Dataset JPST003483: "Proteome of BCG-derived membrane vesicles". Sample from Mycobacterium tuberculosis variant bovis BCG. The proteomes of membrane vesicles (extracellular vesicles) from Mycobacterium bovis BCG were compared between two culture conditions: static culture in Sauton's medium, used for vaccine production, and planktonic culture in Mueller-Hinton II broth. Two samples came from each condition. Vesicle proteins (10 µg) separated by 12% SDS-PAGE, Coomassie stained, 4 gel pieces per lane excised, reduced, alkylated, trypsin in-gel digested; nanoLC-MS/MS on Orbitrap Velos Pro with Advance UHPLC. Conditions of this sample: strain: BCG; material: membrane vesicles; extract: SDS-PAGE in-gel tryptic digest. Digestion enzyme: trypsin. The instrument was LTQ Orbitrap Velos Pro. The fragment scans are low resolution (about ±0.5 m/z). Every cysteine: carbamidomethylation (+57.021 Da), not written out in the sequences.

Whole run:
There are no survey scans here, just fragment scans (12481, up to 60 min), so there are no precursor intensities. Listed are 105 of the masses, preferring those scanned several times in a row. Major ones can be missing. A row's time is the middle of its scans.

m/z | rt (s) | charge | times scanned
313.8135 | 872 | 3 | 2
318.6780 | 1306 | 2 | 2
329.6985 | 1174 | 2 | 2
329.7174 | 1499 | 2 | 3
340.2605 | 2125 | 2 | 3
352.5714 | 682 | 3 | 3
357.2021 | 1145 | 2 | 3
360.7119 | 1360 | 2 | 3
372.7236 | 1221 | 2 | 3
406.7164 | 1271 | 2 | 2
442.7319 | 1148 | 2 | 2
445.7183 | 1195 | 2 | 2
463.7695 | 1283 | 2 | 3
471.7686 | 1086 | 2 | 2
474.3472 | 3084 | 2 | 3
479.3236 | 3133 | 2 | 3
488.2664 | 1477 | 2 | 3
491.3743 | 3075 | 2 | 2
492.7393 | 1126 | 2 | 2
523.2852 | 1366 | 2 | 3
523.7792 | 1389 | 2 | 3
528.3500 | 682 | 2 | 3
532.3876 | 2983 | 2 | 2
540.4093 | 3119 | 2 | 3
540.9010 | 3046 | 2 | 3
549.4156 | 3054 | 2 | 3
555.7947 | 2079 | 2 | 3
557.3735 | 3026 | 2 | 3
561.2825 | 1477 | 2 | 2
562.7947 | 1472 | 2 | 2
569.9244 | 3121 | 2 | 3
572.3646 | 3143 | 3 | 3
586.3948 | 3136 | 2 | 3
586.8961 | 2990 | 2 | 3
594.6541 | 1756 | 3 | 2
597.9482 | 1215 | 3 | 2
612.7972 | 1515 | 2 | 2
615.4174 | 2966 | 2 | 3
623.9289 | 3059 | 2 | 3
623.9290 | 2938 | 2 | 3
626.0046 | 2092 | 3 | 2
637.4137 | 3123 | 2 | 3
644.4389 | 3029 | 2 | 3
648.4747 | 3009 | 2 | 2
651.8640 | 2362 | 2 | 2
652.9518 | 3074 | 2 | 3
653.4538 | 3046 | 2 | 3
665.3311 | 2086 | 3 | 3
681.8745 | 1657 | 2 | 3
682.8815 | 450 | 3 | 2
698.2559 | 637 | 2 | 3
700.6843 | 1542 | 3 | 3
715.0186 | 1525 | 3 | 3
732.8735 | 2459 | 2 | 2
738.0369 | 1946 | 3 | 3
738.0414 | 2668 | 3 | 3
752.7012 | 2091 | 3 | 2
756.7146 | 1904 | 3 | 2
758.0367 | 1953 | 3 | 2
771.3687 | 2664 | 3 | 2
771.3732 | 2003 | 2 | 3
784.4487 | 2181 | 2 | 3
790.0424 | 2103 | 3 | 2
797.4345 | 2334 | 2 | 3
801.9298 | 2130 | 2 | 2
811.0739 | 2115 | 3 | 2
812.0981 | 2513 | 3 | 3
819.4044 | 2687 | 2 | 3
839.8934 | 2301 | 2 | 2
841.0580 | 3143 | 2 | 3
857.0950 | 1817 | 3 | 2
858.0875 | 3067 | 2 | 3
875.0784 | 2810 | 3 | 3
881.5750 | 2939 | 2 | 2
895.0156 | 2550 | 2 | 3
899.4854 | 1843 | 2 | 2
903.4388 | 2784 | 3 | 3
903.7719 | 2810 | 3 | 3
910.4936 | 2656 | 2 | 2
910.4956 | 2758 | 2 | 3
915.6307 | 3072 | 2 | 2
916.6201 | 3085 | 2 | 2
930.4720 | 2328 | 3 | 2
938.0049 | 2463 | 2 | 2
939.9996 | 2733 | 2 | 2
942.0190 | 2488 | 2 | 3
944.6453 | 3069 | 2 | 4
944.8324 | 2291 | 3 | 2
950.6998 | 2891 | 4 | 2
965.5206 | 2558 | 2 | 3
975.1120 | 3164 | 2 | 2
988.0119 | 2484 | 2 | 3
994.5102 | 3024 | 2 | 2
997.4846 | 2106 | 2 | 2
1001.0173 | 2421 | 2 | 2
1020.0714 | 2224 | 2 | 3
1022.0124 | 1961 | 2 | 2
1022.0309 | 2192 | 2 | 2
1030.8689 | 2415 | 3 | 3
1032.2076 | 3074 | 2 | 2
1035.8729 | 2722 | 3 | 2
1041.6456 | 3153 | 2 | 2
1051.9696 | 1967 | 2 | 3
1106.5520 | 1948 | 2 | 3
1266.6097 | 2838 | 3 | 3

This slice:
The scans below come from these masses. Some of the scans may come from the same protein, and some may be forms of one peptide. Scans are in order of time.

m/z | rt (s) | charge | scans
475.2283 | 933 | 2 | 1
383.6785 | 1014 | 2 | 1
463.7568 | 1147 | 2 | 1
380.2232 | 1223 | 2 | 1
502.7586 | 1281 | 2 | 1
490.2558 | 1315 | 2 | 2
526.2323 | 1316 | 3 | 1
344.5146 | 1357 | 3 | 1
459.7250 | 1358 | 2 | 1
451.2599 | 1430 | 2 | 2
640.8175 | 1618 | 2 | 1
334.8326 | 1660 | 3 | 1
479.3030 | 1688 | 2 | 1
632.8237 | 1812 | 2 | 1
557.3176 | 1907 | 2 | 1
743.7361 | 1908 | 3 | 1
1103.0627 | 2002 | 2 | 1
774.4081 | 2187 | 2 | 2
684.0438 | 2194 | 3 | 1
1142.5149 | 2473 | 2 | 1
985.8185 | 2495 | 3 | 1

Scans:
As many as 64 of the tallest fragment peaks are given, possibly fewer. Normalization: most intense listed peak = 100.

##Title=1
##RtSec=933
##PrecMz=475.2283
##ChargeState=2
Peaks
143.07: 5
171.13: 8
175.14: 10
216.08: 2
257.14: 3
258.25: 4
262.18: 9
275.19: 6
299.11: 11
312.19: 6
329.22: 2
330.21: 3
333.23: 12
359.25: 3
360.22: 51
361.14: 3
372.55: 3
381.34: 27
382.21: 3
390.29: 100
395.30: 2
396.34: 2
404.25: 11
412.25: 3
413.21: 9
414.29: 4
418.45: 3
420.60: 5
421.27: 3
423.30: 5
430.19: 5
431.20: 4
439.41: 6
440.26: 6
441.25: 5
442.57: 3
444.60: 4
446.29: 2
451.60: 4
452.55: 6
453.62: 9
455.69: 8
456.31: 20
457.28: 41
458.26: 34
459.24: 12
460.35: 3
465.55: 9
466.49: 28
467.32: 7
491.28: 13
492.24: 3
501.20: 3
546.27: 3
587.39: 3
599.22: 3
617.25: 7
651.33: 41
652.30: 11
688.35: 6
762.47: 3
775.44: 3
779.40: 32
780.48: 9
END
Ions assigned: y1 +R = 175.14 | y2 +S = 262.18 | y3 +A = 333.23 | y4 +A = 404.25 | y5 +S = 491.28 | y6 +C = 651.33 | y7 +Q = 779.40 | y7^2+ = 390.29 | b2 +AV = 171.13 | b3 +Q = 299.11 | b4 +C = 459.24 | b5 +S = 546.27 | b6 +A = 617.25 | b7 +A = 688.35 | b8 +S = 775.44 | y7-H2O^2+ = 381.34 | b6-H2O = 599.22 | a2 = 143.07 | precursor-H2O^2+ = 466.49 | b4 iso1 = 460.35 | y5 iso1 = 492.24 | y6 iso1 = 652.30 | y7 iso1 = 780.48
Rank 1: AVQCSAASR
Probability correct: 99%
Other possibilities: none close
Protein: Putative envelope-preserving system protein Rv2743c (Rv2743c, I6YA50)

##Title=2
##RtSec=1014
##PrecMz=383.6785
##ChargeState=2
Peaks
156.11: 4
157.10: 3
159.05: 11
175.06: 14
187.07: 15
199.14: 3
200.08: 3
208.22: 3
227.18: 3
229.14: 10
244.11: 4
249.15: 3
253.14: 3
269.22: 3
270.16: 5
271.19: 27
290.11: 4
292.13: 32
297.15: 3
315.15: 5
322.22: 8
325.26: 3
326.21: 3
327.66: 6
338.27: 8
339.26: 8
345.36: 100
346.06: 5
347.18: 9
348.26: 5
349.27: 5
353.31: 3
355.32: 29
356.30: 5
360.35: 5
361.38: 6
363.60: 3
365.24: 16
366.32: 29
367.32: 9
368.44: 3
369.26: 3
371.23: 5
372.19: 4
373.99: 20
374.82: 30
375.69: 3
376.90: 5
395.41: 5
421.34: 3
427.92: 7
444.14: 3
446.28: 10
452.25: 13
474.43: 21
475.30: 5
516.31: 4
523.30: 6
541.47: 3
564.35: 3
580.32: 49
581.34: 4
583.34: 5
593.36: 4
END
Ions assigned: y1 +R = 175.06 | y2 +Y = 338.27 | y3 +N = 452.25 | y4 +A = 523.30 | y5 +G = 580.32 | b2 +DA = 187.07 | b3 +G = 244.11 | b4 +A = 315.15 | b4-H2O = 297.15 | a2 = 159.05 | precursor-H2O^2+ = 374.82 | y5 iso1 = 581.34
Rank 1: DAGANYR
Probability correct: 99%
Other possibilities: none close
Protein: Probable arabinosyltransferase C (embC, P9WNL5)

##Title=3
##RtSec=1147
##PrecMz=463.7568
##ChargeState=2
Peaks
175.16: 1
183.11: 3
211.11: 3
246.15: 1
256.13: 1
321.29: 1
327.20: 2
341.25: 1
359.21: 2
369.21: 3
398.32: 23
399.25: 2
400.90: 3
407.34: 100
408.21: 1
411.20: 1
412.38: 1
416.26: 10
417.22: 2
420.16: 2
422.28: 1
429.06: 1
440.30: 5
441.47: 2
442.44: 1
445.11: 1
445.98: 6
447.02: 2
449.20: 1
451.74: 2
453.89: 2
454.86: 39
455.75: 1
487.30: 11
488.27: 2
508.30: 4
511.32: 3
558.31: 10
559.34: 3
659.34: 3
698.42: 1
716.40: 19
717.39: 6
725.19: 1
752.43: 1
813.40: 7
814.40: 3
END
Ions assigned: y3 +PSR = 359.21 | y4 +G = 416.26 | y5 +A = 487.30 | y6 +A = 558.31 | y7 +T = 659.34 | y8 +G = 716.40 | y9 +P = 813.40 | y9^2+ = 407.34 | b2 +IP = 211.11 | b4 +GT = 369.21 | b5 +A = 440.30 | b6 +A = 511.32 | a2 = 183.11 | y4-H2O or y9-H2O^2+ = 398.32 | precursor-H2O^2+ = 454.86 | y4 iso1 = 417.22 | b5 iso1 = 441.47 | y5 iso1 = 488.27 | y6 iso1 = 559.34 | y8 iso1 = 717.39 | y9 iso1 = 814.40
Rank 1: IPGTAAGPSR
Probability correct: 99%
Other possibilities: none close
Protein: Probable arabinosyltransferase C (embC, P9WNL5)

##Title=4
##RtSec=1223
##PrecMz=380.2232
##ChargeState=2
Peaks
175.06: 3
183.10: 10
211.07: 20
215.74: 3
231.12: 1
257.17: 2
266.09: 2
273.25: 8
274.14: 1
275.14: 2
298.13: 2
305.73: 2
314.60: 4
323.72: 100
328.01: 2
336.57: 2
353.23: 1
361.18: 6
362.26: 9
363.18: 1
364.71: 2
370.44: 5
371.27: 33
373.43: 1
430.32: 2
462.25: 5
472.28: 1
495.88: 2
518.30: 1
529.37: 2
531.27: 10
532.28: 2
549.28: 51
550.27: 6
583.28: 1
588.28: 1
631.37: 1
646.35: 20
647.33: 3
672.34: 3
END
Ions assigned: y1 +R = 175.06 | y3 +SV = 361.18 | y4 +T = 462.25 | y5 +S = 549.28 | y6 +P = 646.35 | y6^2+ = 323.72 | b2 +LP = 211.07 | y2-NH3 = 257.17 | y5-H2O = 531.27 | y5-H2O^2+ = 266.09 | y6-H2O^2+ = 314.60 | a2 = 183.10 | precursor-H2O^2+ = 371.27 | y5 iso1 = 550.27 | y6 iso1 = 647.33
Rank 1: LPSTSVR
Probability correct: 98%
Other possibilities: none close
Protein: Probable arabinosyltransferase C (embC, P9WNL5)

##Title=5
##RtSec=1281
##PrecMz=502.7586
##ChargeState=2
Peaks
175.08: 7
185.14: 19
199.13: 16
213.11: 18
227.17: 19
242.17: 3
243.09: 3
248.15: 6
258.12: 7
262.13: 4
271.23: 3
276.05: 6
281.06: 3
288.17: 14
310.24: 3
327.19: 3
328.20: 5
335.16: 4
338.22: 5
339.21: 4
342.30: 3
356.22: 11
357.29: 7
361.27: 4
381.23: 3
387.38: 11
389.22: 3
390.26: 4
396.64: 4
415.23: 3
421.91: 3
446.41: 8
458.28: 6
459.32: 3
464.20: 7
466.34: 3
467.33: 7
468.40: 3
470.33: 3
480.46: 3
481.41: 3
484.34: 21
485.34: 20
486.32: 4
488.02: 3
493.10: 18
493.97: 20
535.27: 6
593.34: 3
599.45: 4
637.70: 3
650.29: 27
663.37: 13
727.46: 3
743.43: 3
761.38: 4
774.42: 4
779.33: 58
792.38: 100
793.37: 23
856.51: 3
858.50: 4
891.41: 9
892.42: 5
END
Ions assigned: y2 +DK = 262.13 | y4 +CL = 535.27 | y5 +Q = 663.37 | y6 +E = 792.38 | y7 +V = 891.41 | b2 +IV = 213.11 | b3 +E = 342.30 | b4 +Q = 470.33 | b6 +CL = 743.43 | b7 +D = 858.50 | y6-H2O = 774.42 | a2 = 185.14 | precursor-H2O^2+ = 493.97 | y6 iso1 = 793.37 | y7 iso1 = 892.42
Rank 1: IVEQCLDK
Probability correct: 99%
Other possibilities: none close
Protein: NADH-quinone oxidoreductase subunit D (nuoD, P9WJH5)

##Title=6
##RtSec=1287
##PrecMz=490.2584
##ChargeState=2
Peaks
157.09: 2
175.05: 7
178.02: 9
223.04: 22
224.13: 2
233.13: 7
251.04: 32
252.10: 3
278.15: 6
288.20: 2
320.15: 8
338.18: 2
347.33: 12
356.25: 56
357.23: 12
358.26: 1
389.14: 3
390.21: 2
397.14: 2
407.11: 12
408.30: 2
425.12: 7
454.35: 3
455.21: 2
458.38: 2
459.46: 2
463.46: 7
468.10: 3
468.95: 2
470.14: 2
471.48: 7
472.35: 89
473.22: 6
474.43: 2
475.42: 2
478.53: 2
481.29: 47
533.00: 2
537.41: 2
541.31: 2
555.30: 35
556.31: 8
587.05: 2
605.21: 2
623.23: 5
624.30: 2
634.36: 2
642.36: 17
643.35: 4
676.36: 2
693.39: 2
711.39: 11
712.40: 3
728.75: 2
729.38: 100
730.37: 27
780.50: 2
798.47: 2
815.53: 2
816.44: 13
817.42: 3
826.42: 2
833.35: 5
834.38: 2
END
Ions assigned: y3 +PLK = 357.23 | y4 +T = 458.38 | y5 +P = 555.30 | y5^2+ = 278.15 | y6 +S = 642.36 | y7 +S = 729.38 | y8 +S = 816.44 | b2 +YS = 251.04 | b3 +S = 338.18 | b4 +S = 425.12 | b6 +PT = 623.23 | b8 +PL = 833.35 | y7-H2O = 711.39 | y7-H2O^2+ = 356.25 | b2-H2O = 233.13 | b3-H2O = 320.15 | b4-H2O = 407.11 | b6-H2O = 605.21 | a2 = 223.04 | precursor-H2O^2+ = 481.29 | y3 iso1 = 358.26 | b4-H2O iso1 = 408.30 | y5 iso1 = 556.31 | y6 iso1 = 643.35 | y7 iso1 = 730.37 | y8 iso1 = 817.42 | b8 iso1 = 834.38
Rank 1: YSSSPTPLK
Probability correct: 99%
Other possibilities: none close
Protein: Probable arabinosyltransferase C (embC, P9WNL5)

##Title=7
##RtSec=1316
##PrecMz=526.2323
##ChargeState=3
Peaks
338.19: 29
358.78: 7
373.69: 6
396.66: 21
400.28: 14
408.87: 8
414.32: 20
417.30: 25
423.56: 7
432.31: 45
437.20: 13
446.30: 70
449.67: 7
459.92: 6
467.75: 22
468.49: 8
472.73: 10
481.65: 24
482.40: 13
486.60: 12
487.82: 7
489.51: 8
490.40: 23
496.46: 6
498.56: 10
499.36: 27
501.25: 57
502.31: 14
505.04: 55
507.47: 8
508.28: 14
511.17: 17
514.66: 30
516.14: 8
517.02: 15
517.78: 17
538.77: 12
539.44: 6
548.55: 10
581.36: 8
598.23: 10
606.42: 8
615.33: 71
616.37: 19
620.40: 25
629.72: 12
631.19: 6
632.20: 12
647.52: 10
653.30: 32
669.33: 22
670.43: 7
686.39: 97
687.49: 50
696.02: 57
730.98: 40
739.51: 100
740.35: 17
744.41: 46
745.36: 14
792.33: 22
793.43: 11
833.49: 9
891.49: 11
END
Ions assigned: y2 +YR = 338.19 | y3 +Y = 501.25 | y4 +N = 615.33 | y5 +A = 686.39 | y6 +M(+15.99) = 833.49 | y6^2+ = 417.30 | y10^2+ = 631.19 | y11^2+ +E = 696.02 | y12^2+ +S = 739.51 | b6 = 581.36 | b7 +Y = 744.41 | b8 +M(+15.99) = 891.49 | b8^2+ = 446.30 | b9^2+ +A = 481.65 | b10^2+ +N = 538.77 | b11^2+ +Y = 620.40 | y5-NH3 = 669.33 | y3 iso1 = 502.31 | y4 iso1 = 616.37 | y5-NH3 iso1 = 670.43 | y5 iso1 = 687.49 | b7 iso1 = 745.36
Rank 1: VSEHAGYM(+15.99)ANYYR
Probability correct: 99%
Other possibilities: none close
Protein: Probable arabinosyltransferase C (embC, P9WNL5)

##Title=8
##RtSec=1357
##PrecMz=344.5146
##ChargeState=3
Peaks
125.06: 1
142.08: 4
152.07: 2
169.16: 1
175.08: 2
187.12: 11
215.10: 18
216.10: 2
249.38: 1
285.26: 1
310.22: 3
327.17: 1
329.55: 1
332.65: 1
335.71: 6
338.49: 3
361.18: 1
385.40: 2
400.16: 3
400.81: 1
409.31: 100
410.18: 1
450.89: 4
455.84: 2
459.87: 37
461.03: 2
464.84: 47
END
Ions assigned: y1 +R = 175.08 | y6^2+ = 335.71 | y7^2+ +F = 409.31 | y8^2+ +T = 459.87 | b2 +LT = 215.10 | y7-H2O^2+ = 400.16 | y8-H2O^2+ = 450.89 | a2 = 187.12 | precursor-H2O^3+ = 338.49
Rank 1: LTFTAHADR
Probability correct: 99%
Other possibilities: none close
Protein: Probable arabinosyltransferase C (embC, P9WNL5)

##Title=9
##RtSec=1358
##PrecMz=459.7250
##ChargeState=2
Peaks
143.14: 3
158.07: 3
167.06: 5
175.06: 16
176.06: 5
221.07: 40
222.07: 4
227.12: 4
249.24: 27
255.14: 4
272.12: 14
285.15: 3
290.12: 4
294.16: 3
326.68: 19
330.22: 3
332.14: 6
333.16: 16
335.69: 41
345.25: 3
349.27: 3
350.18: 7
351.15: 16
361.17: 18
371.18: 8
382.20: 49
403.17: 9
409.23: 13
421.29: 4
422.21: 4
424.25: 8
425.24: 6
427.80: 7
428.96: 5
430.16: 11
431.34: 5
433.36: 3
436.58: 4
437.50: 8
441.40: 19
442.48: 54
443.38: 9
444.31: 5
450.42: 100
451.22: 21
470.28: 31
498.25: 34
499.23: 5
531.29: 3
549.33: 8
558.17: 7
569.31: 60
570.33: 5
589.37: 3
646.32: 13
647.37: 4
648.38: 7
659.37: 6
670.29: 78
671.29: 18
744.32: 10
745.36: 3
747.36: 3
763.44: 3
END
Relative to scan 8, this peptide measures about 113.09 Da lighter. Recurring here: scan 8's y1, y6^2+ and y7^2+.
Ions assigned: y1 +R = 175.06 | y2 +D = 290.12 | y3 +A = 361.17 | y4 +H = 498.25 | y5 +A = 569.31 | y5^2+ = 285.15 | y6 +T = 670.29 | y6^2+ = 335.69 | y7^2+ +F = 409.23 | b2 +TF = 249.24 | b3 +T = 350.18 | b4 +A = 421.29 | b5 +H = 558.17 | b7 +AD = 744.32 | y1-NH3 = 158.07 | y2-H2O = 272.12 | y6-H2O^2+ = 326.68 | b3-H2O = 332.14 | b3-NH3 = 333.16 | b4-H2O = 403.17 | a2 = 221.07 | precursor-H2O^2+ = 450.42 | y4 iso1 = 499.23 | y5 iso1 = 570.33 | y6 iso1 = 671.29 | b7 iso1 = 745.36
Rank 1: TFTAHADR
Probability correct: 99%
Other possibilities: none close
Protein: Probable arabinosyltransferase C (embC, P9WNL5)

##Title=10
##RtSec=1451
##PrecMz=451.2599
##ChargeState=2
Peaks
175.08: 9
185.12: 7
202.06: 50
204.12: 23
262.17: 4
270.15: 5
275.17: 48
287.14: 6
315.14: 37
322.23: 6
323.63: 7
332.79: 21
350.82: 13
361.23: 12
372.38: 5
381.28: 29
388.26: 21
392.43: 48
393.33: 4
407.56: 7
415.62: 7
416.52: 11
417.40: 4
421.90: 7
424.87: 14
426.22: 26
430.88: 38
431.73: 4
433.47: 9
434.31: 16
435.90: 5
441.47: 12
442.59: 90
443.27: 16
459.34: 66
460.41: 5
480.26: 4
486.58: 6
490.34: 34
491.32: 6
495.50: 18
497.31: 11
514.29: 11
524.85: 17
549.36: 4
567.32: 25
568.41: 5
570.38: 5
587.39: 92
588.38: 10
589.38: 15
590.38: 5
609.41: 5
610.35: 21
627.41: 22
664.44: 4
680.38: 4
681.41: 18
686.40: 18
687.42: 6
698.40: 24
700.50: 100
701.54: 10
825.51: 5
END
Ions assigned: y2 +GK = 204.12 | y3 +A = 275.17 | y4 +L = 388.26 | y5 +A = 459.34 | y6 +Q = 587.39 | y7 +L = 700.50 | y7^2+ = 350.82 | b2 +SN = 202.06 | b3 +L = 315.14 | b4 +Q = 443.27 | b5 +A = 514.29 | b6 +L = 627.41 | b7 +A = 698.40 | y6-NH3 = 570.38 | b2-NH3 = 185.12 | b4-NH3 = 426.22 | b5-NH3 = 497.31 | b6-H2O = 609.41 | b6-NH3 = 610.35 | b7-H2O = 680.38 | b7-NH3 = 681.41 | a3 = 287.14 | precursor-H2O^2+ = 442.59 | y5 iso1 = 460.41 | y6 iso1 = 588.38 | y7 iso1 = 701.54
Rank 1: SNLQALAGK
Probability correct: 99%
Other possibilities: none close
Protein: Probable arabinosyltransferase C (embC, P9WNL5)

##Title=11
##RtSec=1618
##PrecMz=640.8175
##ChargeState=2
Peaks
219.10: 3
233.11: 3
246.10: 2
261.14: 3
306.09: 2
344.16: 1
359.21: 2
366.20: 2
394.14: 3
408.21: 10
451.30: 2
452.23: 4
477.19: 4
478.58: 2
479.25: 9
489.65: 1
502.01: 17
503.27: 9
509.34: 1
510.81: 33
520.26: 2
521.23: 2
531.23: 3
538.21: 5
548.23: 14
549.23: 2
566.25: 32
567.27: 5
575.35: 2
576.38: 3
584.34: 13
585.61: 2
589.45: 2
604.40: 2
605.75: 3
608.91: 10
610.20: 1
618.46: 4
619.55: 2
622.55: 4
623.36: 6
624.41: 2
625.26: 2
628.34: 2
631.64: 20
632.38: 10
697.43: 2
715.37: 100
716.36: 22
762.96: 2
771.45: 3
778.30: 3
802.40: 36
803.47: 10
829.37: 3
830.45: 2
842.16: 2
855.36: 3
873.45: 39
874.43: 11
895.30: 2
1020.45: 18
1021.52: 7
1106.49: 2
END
Ions assigned: y3 +IAR = 359.21 | y5 +GS = 503.27 | y6 +D = 618.46 | y7 +P = 715.37 | y8 +S = 802.40 | y9 +A = 873.45 | y10 +M(+15.99) = 1020.45 | y10^2+ = 510.81 | y11^2+ +F = 584.34 | b2 +LF = 261.14 | b3 +M(+15.99) = 408.21 | b4 +A = 479.25 | b5 +S = 566.25 | b7 +PD = 778.30 | b11 = 1106.49 | y9-H2O = 855.36 | y10-H2O^2+ = 502.01 | b5-H2O = 548.23 | a2 = 233.11 | a4 = 451.30 | a5 = 538.21 | precursor-H2O^2+ = 631.64 | b5 iso1 = 567.27 | y6 iso1 = 619.55 | y7 iso1 = 716.36 | y8 iso1 = 803.47 | y9 iso1 = 874.43 | y10 iso1 = 1021.52
Rank 1: LFM(+15.99)ASPDGSIAR
Probability correct: 99%
Other possibilities: none close
Protein: Probable arabinosyltransferase C (embC, P9WNL5)

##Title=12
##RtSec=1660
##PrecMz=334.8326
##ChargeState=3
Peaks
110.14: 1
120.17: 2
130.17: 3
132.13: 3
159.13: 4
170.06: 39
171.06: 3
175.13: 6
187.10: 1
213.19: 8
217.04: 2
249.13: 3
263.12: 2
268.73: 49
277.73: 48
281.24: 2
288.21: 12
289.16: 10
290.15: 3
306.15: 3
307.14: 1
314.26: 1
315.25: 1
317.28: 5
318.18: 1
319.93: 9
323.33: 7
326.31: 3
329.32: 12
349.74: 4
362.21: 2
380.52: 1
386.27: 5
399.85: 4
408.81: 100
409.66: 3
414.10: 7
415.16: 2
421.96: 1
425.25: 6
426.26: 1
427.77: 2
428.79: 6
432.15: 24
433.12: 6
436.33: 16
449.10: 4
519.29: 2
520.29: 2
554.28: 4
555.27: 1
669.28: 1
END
Ions assigned: y1 +R = 175.13 | y2 +I = 288.21 | y3 +H = 425.25 | y3^2+ = 213.19 | y4 +E = 554.28 | y4^2+ = 277.73 | y5 +D = 669.28 | y6^2+ +F = 408.81 | b3 +WFD = 449.10 | y4-H2O^2+ = 268.73 | b3-NH3 = 432.15 | a2 = 306.15 | y3 iso1 = 426.26 | b3-NH3 iso1 = 433.12 | y4 iso1 = 555.27
Rank 1: WFDEHIR
Probability correct: 99%
Other possibilities: none close
Protein: Probable arabinosyltransferase C (embC, P9WNL5)

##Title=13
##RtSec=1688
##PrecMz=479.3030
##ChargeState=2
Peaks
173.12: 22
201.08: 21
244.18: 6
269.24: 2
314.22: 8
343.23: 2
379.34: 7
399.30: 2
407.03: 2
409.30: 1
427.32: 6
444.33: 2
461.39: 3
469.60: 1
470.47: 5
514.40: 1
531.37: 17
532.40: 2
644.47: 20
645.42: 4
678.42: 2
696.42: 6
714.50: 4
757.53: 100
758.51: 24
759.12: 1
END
Ions assigned: y2 +PK = 244.18 | y3 +V = 343.23 | y4 +T = 444.33 | y5 +S = 531.37 | y6 +L = 644.47 | y7 +L = 757.53 | y7^2+ = 379.34 | b2 +TV = 201.08 | b3 +L = 314.22 | b7 = 714.50 | b4-H2O = 409.30 | b7-H2O = 696.42 | a2 = 173.12 | precursor-H2O^2+ = 470.47 | y5 iso1 = 532.40 | y6 iso1 = 645.42 | y7 iso1 = 758.51
Rank 1: TVLLSTVPK
Probability correct: 99%
Other possibilities: none close
Protein: Probable arabinosyltransferase C (embC, P9WNL5)

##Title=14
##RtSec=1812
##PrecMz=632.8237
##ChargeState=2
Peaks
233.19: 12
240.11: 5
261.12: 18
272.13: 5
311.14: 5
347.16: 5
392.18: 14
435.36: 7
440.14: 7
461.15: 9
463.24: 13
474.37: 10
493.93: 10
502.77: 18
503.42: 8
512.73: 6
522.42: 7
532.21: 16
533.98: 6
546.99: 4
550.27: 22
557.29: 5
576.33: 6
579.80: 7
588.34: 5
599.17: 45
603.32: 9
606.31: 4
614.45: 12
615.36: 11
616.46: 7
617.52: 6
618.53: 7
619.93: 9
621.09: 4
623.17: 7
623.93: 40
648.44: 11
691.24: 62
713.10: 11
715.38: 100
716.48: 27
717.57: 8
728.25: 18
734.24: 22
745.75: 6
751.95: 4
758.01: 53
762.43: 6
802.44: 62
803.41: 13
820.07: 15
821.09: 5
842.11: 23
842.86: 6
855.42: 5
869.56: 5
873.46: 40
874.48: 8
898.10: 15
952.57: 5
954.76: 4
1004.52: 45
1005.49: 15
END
Compared with scan 11, this peptide measures about 15.99 Da lighter. Recurring here: that scan's b2, y5, y7, y8 and y9. Moved by the same mass: that scan's b3 to 392.18, b4 to 463.24, b5 to 550.27, b7 to 762.43, y10 to 1004.52.
Ions assigned: y5 = 503.42 | y7 +PD = 715.38 | y8 +S = 802.44 | y9 +A = 873.46 | y10 +M = 1004.52 | y10^2+ = 502.77 | y11^2+ +F = 576.33 | b2 +LF = 261.12 | b3 +M = 392.18 | b4 +A = 463.24 | b5 +S = 550.27 | b7 +PD = 762.43 | y9-H2O = 855.42 | y10-H2O^2+ = 493.93 | b5-H2O = 532.21 | a2 = 233.19 | a4 = 435.36 | a5 = 522.42 | precursor-H2O^2+ = 623.93 | y7 iso1 = 716.48 | y8 iso1 = 803.41 | y9 iso1 = 874.48 | y10 iso1 = 1005.49
Rank 1: LFMASPDGSIAR
Probability correct: 99%
Other possibilities: none close
Protein: Probable arabinosyltransferase C (embC, P9WNL5)

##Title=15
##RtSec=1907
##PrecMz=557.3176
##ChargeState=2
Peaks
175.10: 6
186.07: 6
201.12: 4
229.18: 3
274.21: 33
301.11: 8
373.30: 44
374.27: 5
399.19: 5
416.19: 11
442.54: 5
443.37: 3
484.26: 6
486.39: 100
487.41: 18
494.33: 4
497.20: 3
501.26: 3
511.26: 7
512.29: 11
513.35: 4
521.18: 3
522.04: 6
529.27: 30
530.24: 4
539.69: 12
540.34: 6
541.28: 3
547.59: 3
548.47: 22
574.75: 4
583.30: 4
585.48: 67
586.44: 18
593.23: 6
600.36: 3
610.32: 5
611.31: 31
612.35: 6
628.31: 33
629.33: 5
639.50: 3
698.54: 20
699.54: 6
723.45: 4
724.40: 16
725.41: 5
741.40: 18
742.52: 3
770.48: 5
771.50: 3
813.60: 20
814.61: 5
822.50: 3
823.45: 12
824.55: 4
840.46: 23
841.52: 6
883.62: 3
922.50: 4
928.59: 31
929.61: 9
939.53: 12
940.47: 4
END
Ions assigned: y1 +R = 175.10 | y2 +V = 274.21 | y3 +V = 373.30 | y4 +L = 486.39 | y5 +V = 585.48 | y6 +L = 698.54 | y7 +D = 813.60 | y8 +D = 928.59 | b2 +AN = 186.07 | b3 +D = 301.11 | b4 +D = 416.19 | b5 +L = 529.27 | b6 +V = 628.31 | b7 +L = 741.40 | b8 +V = 840.46 | b9 +V = 939.53 | b4-NH3 = 399.19 | b5-H2O = 511.26 | b5-NH3 = 512.29 | b6-H2O = 610.32 | b6-NH3 = 611.31 | b7-H2O = 723.45 | b7-NH3 = 724.40 | b8-H2O = 822.50 | b8-NH3 = 823.45 | b9-NH3 = 922.50 | a5 = 501.26 | a6 = 600.36 | precursor-H2O^2+ = 548.47 | y3 iso1 = 374.27 | y4 iso1 = 487.41 | b5-NH3 iso1 = 513.35 | b5 iso1 = 530.24 | y5 iso1 = 586.44 | b6-NH3 iso1 = 612.35 | b6 iso1 = 629.33 | y6 iso1 = 699.54 | b7-NH3 iso1 = 725.41 | b7 iso1 = 742.52 | y7 iso1 = 814.61 | b8-NH3 iso1 = 824.55 | b8 iso1 = 841.52 | y8 iso1 = 929.61 | b9 iso1 = 940.47
Rank 1: ANDDLVLVVR
Probability correct: 99%
Other possibilities: none close
Protein: Probable arabinosyltransferase C (embC, P9WNL5)

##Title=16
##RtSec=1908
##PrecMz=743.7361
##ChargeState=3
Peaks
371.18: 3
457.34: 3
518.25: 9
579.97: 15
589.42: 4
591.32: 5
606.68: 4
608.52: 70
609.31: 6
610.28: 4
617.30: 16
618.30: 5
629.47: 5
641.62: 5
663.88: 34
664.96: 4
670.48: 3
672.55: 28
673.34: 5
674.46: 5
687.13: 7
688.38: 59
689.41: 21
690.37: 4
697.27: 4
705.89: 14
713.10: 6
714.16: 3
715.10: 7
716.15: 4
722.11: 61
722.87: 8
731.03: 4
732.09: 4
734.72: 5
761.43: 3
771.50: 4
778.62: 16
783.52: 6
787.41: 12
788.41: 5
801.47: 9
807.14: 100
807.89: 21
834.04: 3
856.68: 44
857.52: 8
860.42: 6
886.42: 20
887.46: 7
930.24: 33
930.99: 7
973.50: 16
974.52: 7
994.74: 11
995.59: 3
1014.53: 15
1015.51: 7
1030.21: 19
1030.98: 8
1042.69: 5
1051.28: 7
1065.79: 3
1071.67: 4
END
Ions assigned: y11^2+ = 579.97 | y12^2+ +G = 608.52 | y13^2+ +Q = 672.55 | y14^2+ +V = 722.11 | y15^2+ +L = 778.62 | y16^2+ +G = 807.14 | y17^2+ +V = 856.68 | y18^2+ +F = 930.24 | y19^2+ +E = 994.74 | y20^2+ +A = 1030.21 | b4 = 371.18 | b5 +F = 518.25 | b6 +V = 617.30 | b7 +G = 674.46 | b8 +L = 787.41 | b9 +V = 886.42 | b10 +Q = 1014.53 | b11 +G = 1071.67 | b16-H2O^2+ = 801.47 | b6 iso1 = 618.30 | b8 iso1 = 788.41 | b10 iso1 = 1015.51
Rank 1: VAAEFVGLVQGPNAEHPGAPLR
Probability correct: 99%
Other possibilities: none close
Protein: Probable arabinosyltransferase C (embC, P9WNL5)

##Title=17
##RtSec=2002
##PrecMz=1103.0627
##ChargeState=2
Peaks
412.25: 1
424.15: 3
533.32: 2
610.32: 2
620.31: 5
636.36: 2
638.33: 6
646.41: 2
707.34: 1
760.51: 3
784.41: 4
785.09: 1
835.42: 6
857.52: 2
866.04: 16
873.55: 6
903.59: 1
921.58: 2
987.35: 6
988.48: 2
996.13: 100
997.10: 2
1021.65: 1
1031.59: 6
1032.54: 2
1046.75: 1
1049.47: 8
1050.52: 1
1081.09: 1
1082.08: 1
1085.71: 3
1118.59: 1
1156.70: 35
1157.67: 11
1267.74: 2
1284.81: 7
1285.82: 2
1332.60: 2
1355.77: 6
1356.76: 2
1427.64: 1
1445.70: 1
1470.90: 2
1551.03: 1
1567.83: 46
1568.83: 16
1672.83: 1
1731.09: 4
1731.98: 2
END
Ions assigned: y5 = 533.32 | y6 +L = 646.41 | y7 +N = 760.51 | y8 +L = 873.55 | y11 +PAD = 1156.70 | y12 +Q = 1284.81 | y13 +A = 1355.77 | y15 +PD = 1567.83 | y15^2+ = 784.41 | y16 +Y = 1731.09 | y16^2+ = 866.04 | y18^2+ +PY = 996.13 | b5 = 638.33 | b9 = 1049.47 | b12 +PAD = 1332.60 | b13 +L = 1445.70 | b15 +NL = 1672.83 | y12-NH3 = 1267.74 | b5-H2O = 620.31 | b9-H2O = 1031.59 | b9 iso1 = 1050.52 | y11 iso1 = 1157.67 | y12 iso1 = 1285.82 | y13 iso1 = 1356.76 | y15 iso1 = 1568.83 | y16 iso1 = 1731.98
Rank 1: LTPYYPDAQPADLNLGTVTR
Probability correct: 99%
Other possibilities: none close
Protein: Probable arabinosyltransferase C (embC, P9WNL5)

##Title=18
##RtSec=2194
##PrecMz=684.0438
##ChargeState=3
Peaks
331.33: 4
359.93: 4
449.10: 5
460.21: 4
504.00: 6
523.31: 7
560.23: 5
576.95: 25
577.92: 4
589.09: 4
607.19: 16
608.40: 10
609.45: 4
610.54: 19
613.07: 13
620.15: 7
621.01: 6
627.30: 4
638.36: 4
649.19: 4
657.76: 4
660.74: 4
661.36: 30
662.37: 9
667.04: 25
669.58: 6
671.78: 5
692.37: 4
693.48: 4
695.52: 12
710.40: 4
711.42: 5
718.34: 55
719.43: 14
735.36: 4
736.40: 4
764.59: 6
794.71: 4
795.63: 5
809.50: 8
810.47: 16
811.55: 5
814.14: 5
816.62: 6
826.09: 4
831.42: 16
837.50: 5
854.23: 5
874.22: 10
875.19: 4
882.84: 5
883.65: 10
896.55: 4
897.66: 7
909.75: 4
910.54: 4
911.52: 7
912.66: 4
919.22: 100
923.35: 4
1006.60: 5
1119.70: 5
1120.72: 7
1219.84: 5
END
Ions assigned: y5 = 661.36 | y6 +G = 718.34 | y7 +L = 831.42 | y15^2+ = 814.14 | y17^2+ +PL = 919.22 | b5 = 523.31 | b11 = 1120.72 | b12 +V = 1219.84 | b12^2+ = 610.54 | b13^2+ +L = 667.04 | b7 or b14^2+ = 695.52 | y5 iso1 = 662.37 | y6 iso1 = 719.43
Rank 1: NVPLVTAPLSQVLGPTCQR
Probability correct: 90%
Other possibilities: none close
Protein: Probable arabinosyltransferase C (embC, P9WNL5)

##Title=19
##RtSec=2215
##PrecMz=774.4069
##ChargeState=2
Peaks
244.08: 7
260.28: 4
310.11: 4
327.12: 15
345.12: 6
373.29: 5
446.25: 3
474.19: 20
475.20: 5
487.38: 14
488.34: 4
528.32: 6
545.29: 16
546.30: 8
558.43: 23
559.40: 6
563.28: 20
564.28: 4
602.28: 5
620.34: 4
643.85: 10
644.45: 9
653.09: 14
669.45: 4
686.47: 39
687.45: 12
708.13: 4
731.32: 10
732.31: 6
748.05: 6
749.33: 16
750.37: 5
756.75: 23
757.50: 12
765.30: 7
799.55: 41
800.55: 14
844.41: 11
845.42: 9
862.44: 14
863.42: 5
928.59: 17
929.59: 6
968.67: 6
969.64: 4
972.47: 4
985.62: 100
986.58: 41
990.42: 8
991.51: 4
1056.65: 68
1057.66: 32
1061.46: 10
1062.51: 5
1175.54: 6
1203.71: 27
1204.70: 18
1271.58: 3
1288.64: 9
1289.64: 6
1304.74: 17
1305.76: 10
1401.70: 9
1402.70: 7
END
Ions assigned: y2 +LK = 260.28 | y3 +L = 373.29 | y4 +N = 487.38 | y5 +A = 558.43 | y6 +Q = 686.47 | y7 +I = 799.55 | y8 +E = 928.59 | y9 +G = 985.62 | y10 +A = 1056.65 | y11 +F = 1203.71 | y12 +T = 1304.74 | y12^2+ = 653.09 | b2 +DQ = 244.08 | b3 +T = 345.12 | b5 +FA = 563.28 | b6 +G = 620.34 | b7 +E = 749.33 | b8 +I = 862.44 | b9 +Q = 990.42 | b10 +A = 1061.46 | b11 +N = 1175.54 | b12 +L = 1288.64 | b13 +L = 1401.70 | y6-NH3 = 669.45 | y9-NH3 = 968.67 | b3-H2O = 327.12 | b4-H2O = 474.19 | b5-H2O = 545.29 | b6-H2O = 602.28 | b7-H2O = 731.32 | b8-H2O = 844.41 | b9-H2O = 972.47 | b12-NH3 = 1271.58 | y4 iso1 = 488.34 | y5 iso1 = 559.40 | b5 iso1 = 564.28 | y6 iso1 = 687.45 | b7 iso1 = 750.37 | y7 iso1 = 800.55 | b8 iso1 = 863.42 | y8 iso1 = 929.59 | y9-NH3 iso1 = 969.64 | y9 iso1 = 986.58 | b9 iso1 = 991.51 | y10 iso1 = 1057.66 | b10 iso1 = 1062.51 | y11 iso1 = 1204.70 | b12 iso1 = 1289.64 | y12 iso1 = 1305.76 | b13 iso1 = 1402.70
Rank 1: DQTFAGEIQANLLK
Probability correct: 99%
Other possibilities: none close
Protein: Probable arabinosyltransferase C (embC, P9WNL5)

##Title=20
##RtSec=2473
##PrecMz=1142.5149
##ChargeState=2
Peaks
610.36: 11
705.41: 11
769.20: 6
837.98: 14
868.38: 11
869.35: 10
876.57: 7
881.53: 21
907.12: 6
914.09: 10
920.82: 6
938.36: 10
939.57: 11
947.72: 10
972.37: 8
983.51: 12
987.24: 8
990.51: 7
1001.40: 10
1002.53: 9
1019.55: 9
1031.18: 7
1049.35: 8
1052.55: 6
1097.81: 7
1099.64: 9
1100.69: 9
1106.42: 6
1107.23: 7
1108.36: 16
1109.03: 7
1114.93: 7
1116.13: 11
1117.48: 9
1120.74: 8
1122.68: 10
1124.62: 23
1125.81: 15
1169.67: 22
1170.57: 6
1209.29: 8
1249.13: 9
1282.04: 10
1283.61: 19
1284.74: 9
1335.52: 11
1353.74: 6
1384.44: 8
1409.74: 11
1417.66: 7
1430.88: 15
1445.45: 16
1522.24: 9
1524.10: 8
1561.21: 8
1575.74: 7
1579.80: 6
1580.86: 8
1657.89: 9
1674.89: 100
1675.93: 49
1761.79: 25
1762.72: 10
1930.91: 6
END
Ions assigned: y6 = 705.41 | y7 +Y = 868.38 | y8 +A = 939.57 | y10 +ET = 1169.67 | y11 +N = 1283.61 | y12 +F = 1430.88 | y14 +PF = 1674.89 | y14^2+ = 837.98 | y15 +S = 1761.79 | y15^2+ = 881.53 | y16^2+ +L = 938.36 | y17^2+ +Y = 1019.55 | b5 = 610.36 | b8 +PFF = 1001.40 | b13 = 1579.80 | y14-NH3 = 1657.89 | b8-H2O = 983.51 | b8 iso1 = 1002.53 | y10 iso1 = 1170.57 | y11 iso1 = 1284.74 | y14 iso1 = 1675.93 | y15 iso1 = 1762.72
Rank 1: MDYLSPFFNETAYCLGVEK
Probability correct: 99%
Other possibilities: none close
Protein: NADH-quinone oxidoreductase subunit D (nuoD, P9WJH5)

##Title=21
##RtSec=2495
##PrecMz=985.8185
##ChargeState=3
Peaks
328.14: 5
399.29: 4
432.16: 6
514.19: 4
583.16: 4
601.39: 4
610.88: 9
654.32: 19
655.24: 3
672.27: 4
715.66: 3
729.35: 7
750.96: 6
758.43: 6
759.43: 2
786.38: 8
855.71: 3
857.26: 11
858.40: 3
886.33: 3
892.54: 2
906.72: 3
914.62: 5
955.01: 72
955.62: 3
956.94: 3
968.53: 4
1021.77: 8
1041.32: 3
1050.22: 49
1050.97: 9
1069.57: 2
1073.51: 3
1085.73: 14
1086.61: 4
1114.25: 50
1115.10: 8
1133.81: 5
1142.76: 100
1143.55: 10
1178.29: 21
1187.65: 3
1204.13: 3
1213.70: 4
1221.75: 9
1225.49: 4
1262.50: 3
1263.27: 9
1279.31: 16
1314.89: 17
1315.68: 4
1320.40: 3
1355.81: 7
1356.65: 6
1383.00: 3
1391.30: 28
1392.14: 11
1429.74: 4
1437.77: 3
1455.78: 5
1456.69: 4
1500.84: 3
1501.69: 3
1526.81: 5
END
Ions assigned: y4 = 432.16 | y7 +QVV = 758.43 | y10 +DWQ = 1187.65 | y13 +GGQ = 1429.74 | y14 +A = 1500.84 | y14^2+ = 750.96 | y17^2+ +VLV = 906.72 | y18^2+ +T = 956.94 | y19^2+ +E = 1021.77 | y20^2+ +G = 1050.22 | y21^2+ +A = 1085.73 | y22^2+ +G = 1114.25 | y23^2+ +G = 1142.76 | y24^2+ +A = 1178.29 | y25^2+ +S = 1221.75 | y26^2+ +D = 1279.31 | y27^2+ +A = 1314.89 | b3 +(+42.01)-TAI = 328.14 | b4 +A = 399.29 | b6 +DS = 601.39 | b7 +A = 672.27 | b8 +G = 729.35 | b9 +G = 786.38 | b16 = 1455.78 | b17 +A = 1526.81 | b29^2+ = 1391.30 | b7-H2O = 654.32 | b14-H2O = 1225.49 | b16-H2O = 1437.77 | b25-H2O^2+ = 1204.13 | y16^2+ or b10 = 857.26 | b7-H2O iso1 = 655.24 | y7 iso1 = 759.43 | b16 iso1 = 1456.69 | y14 iso1 = 1501.69
Rank 1: (+42.01)-TAIADSAGGAGETVLVAGGQDWQQVVDAAR
Probability correct: 99%
Other possibilities: none close
Protein: NADH-quinone oxidoreductase subunit D (nuoD, P9WJH5)

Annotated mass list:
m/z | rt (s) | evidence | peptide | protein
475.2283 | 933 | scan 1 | AVQCSAASR | Rv2743c
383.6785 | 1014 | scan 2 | DAGANYR | embC
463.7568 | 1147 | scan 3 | IPGTAAGPSR | embC
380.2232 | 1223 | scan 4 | LPSTSVR | embC
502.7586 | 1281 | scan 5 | IVEQCLDK | nuoD
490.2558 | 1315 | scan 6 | YSSSPTPLK | embC
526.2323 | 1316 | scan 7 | VSEHAGYM(+15.99)ANYYR | embC
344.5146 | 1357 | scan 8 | LTFTAHADR | embC
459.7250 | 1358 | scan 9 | TFTAHADR | embC
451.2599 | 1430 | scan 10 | SNLQALAGK | embC
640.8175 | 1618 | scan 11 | LFM(+15.99)ASPDGSIAR | embC
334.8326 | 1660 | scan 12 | WFDEHIR | embC
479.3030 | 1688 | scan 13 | TVLLSTVPK | embC
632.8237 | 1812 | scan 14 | LFMASPDGSIAR | embC
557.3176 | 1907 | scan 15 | ANDDLVLVVR | embC
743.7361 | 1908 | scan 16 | VAAEFVGLVQGPNAEHPGAPLR | embC
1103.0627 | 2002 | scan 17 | LTPYYPDAQPADLNLGTVTR | embC
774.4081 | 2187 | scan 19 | DQTFAGEIQANLLK | embC
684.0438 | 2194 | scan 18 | NVPLVTAPLSQVLGPTCQR | embC
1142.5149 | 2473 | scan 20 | MDYLSPFFNETAYCLGVEK | nuoD
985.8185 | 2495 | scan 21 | (+42.01)-TAIADSAGGAGETVLVAGGQDWQQVVDAAR | nuoD

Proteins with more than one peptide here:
- Scans 2, 3, 4, 6, 7, 8, 9, 10, 11, 12, 13, 14, 15, 16, 17, 18 and 19: 16 peptides of Probable arabinosyltransferase C (embC, P9WNL5). These scans cover residues 14-27, 103-111, 126-185, 222-230, 303-315, 490-503, 512-518, 522-533, 557-566, 739-747 and 1063-1082 of its 1094 residues.
- Scans 5, 20 and 21: 3 peptides of NADH-quinone oxidoreductase subunit D (nuoD, P9WJH5). These scans cover residues 2-31, 98-116 and 304-311 of its 440 residues.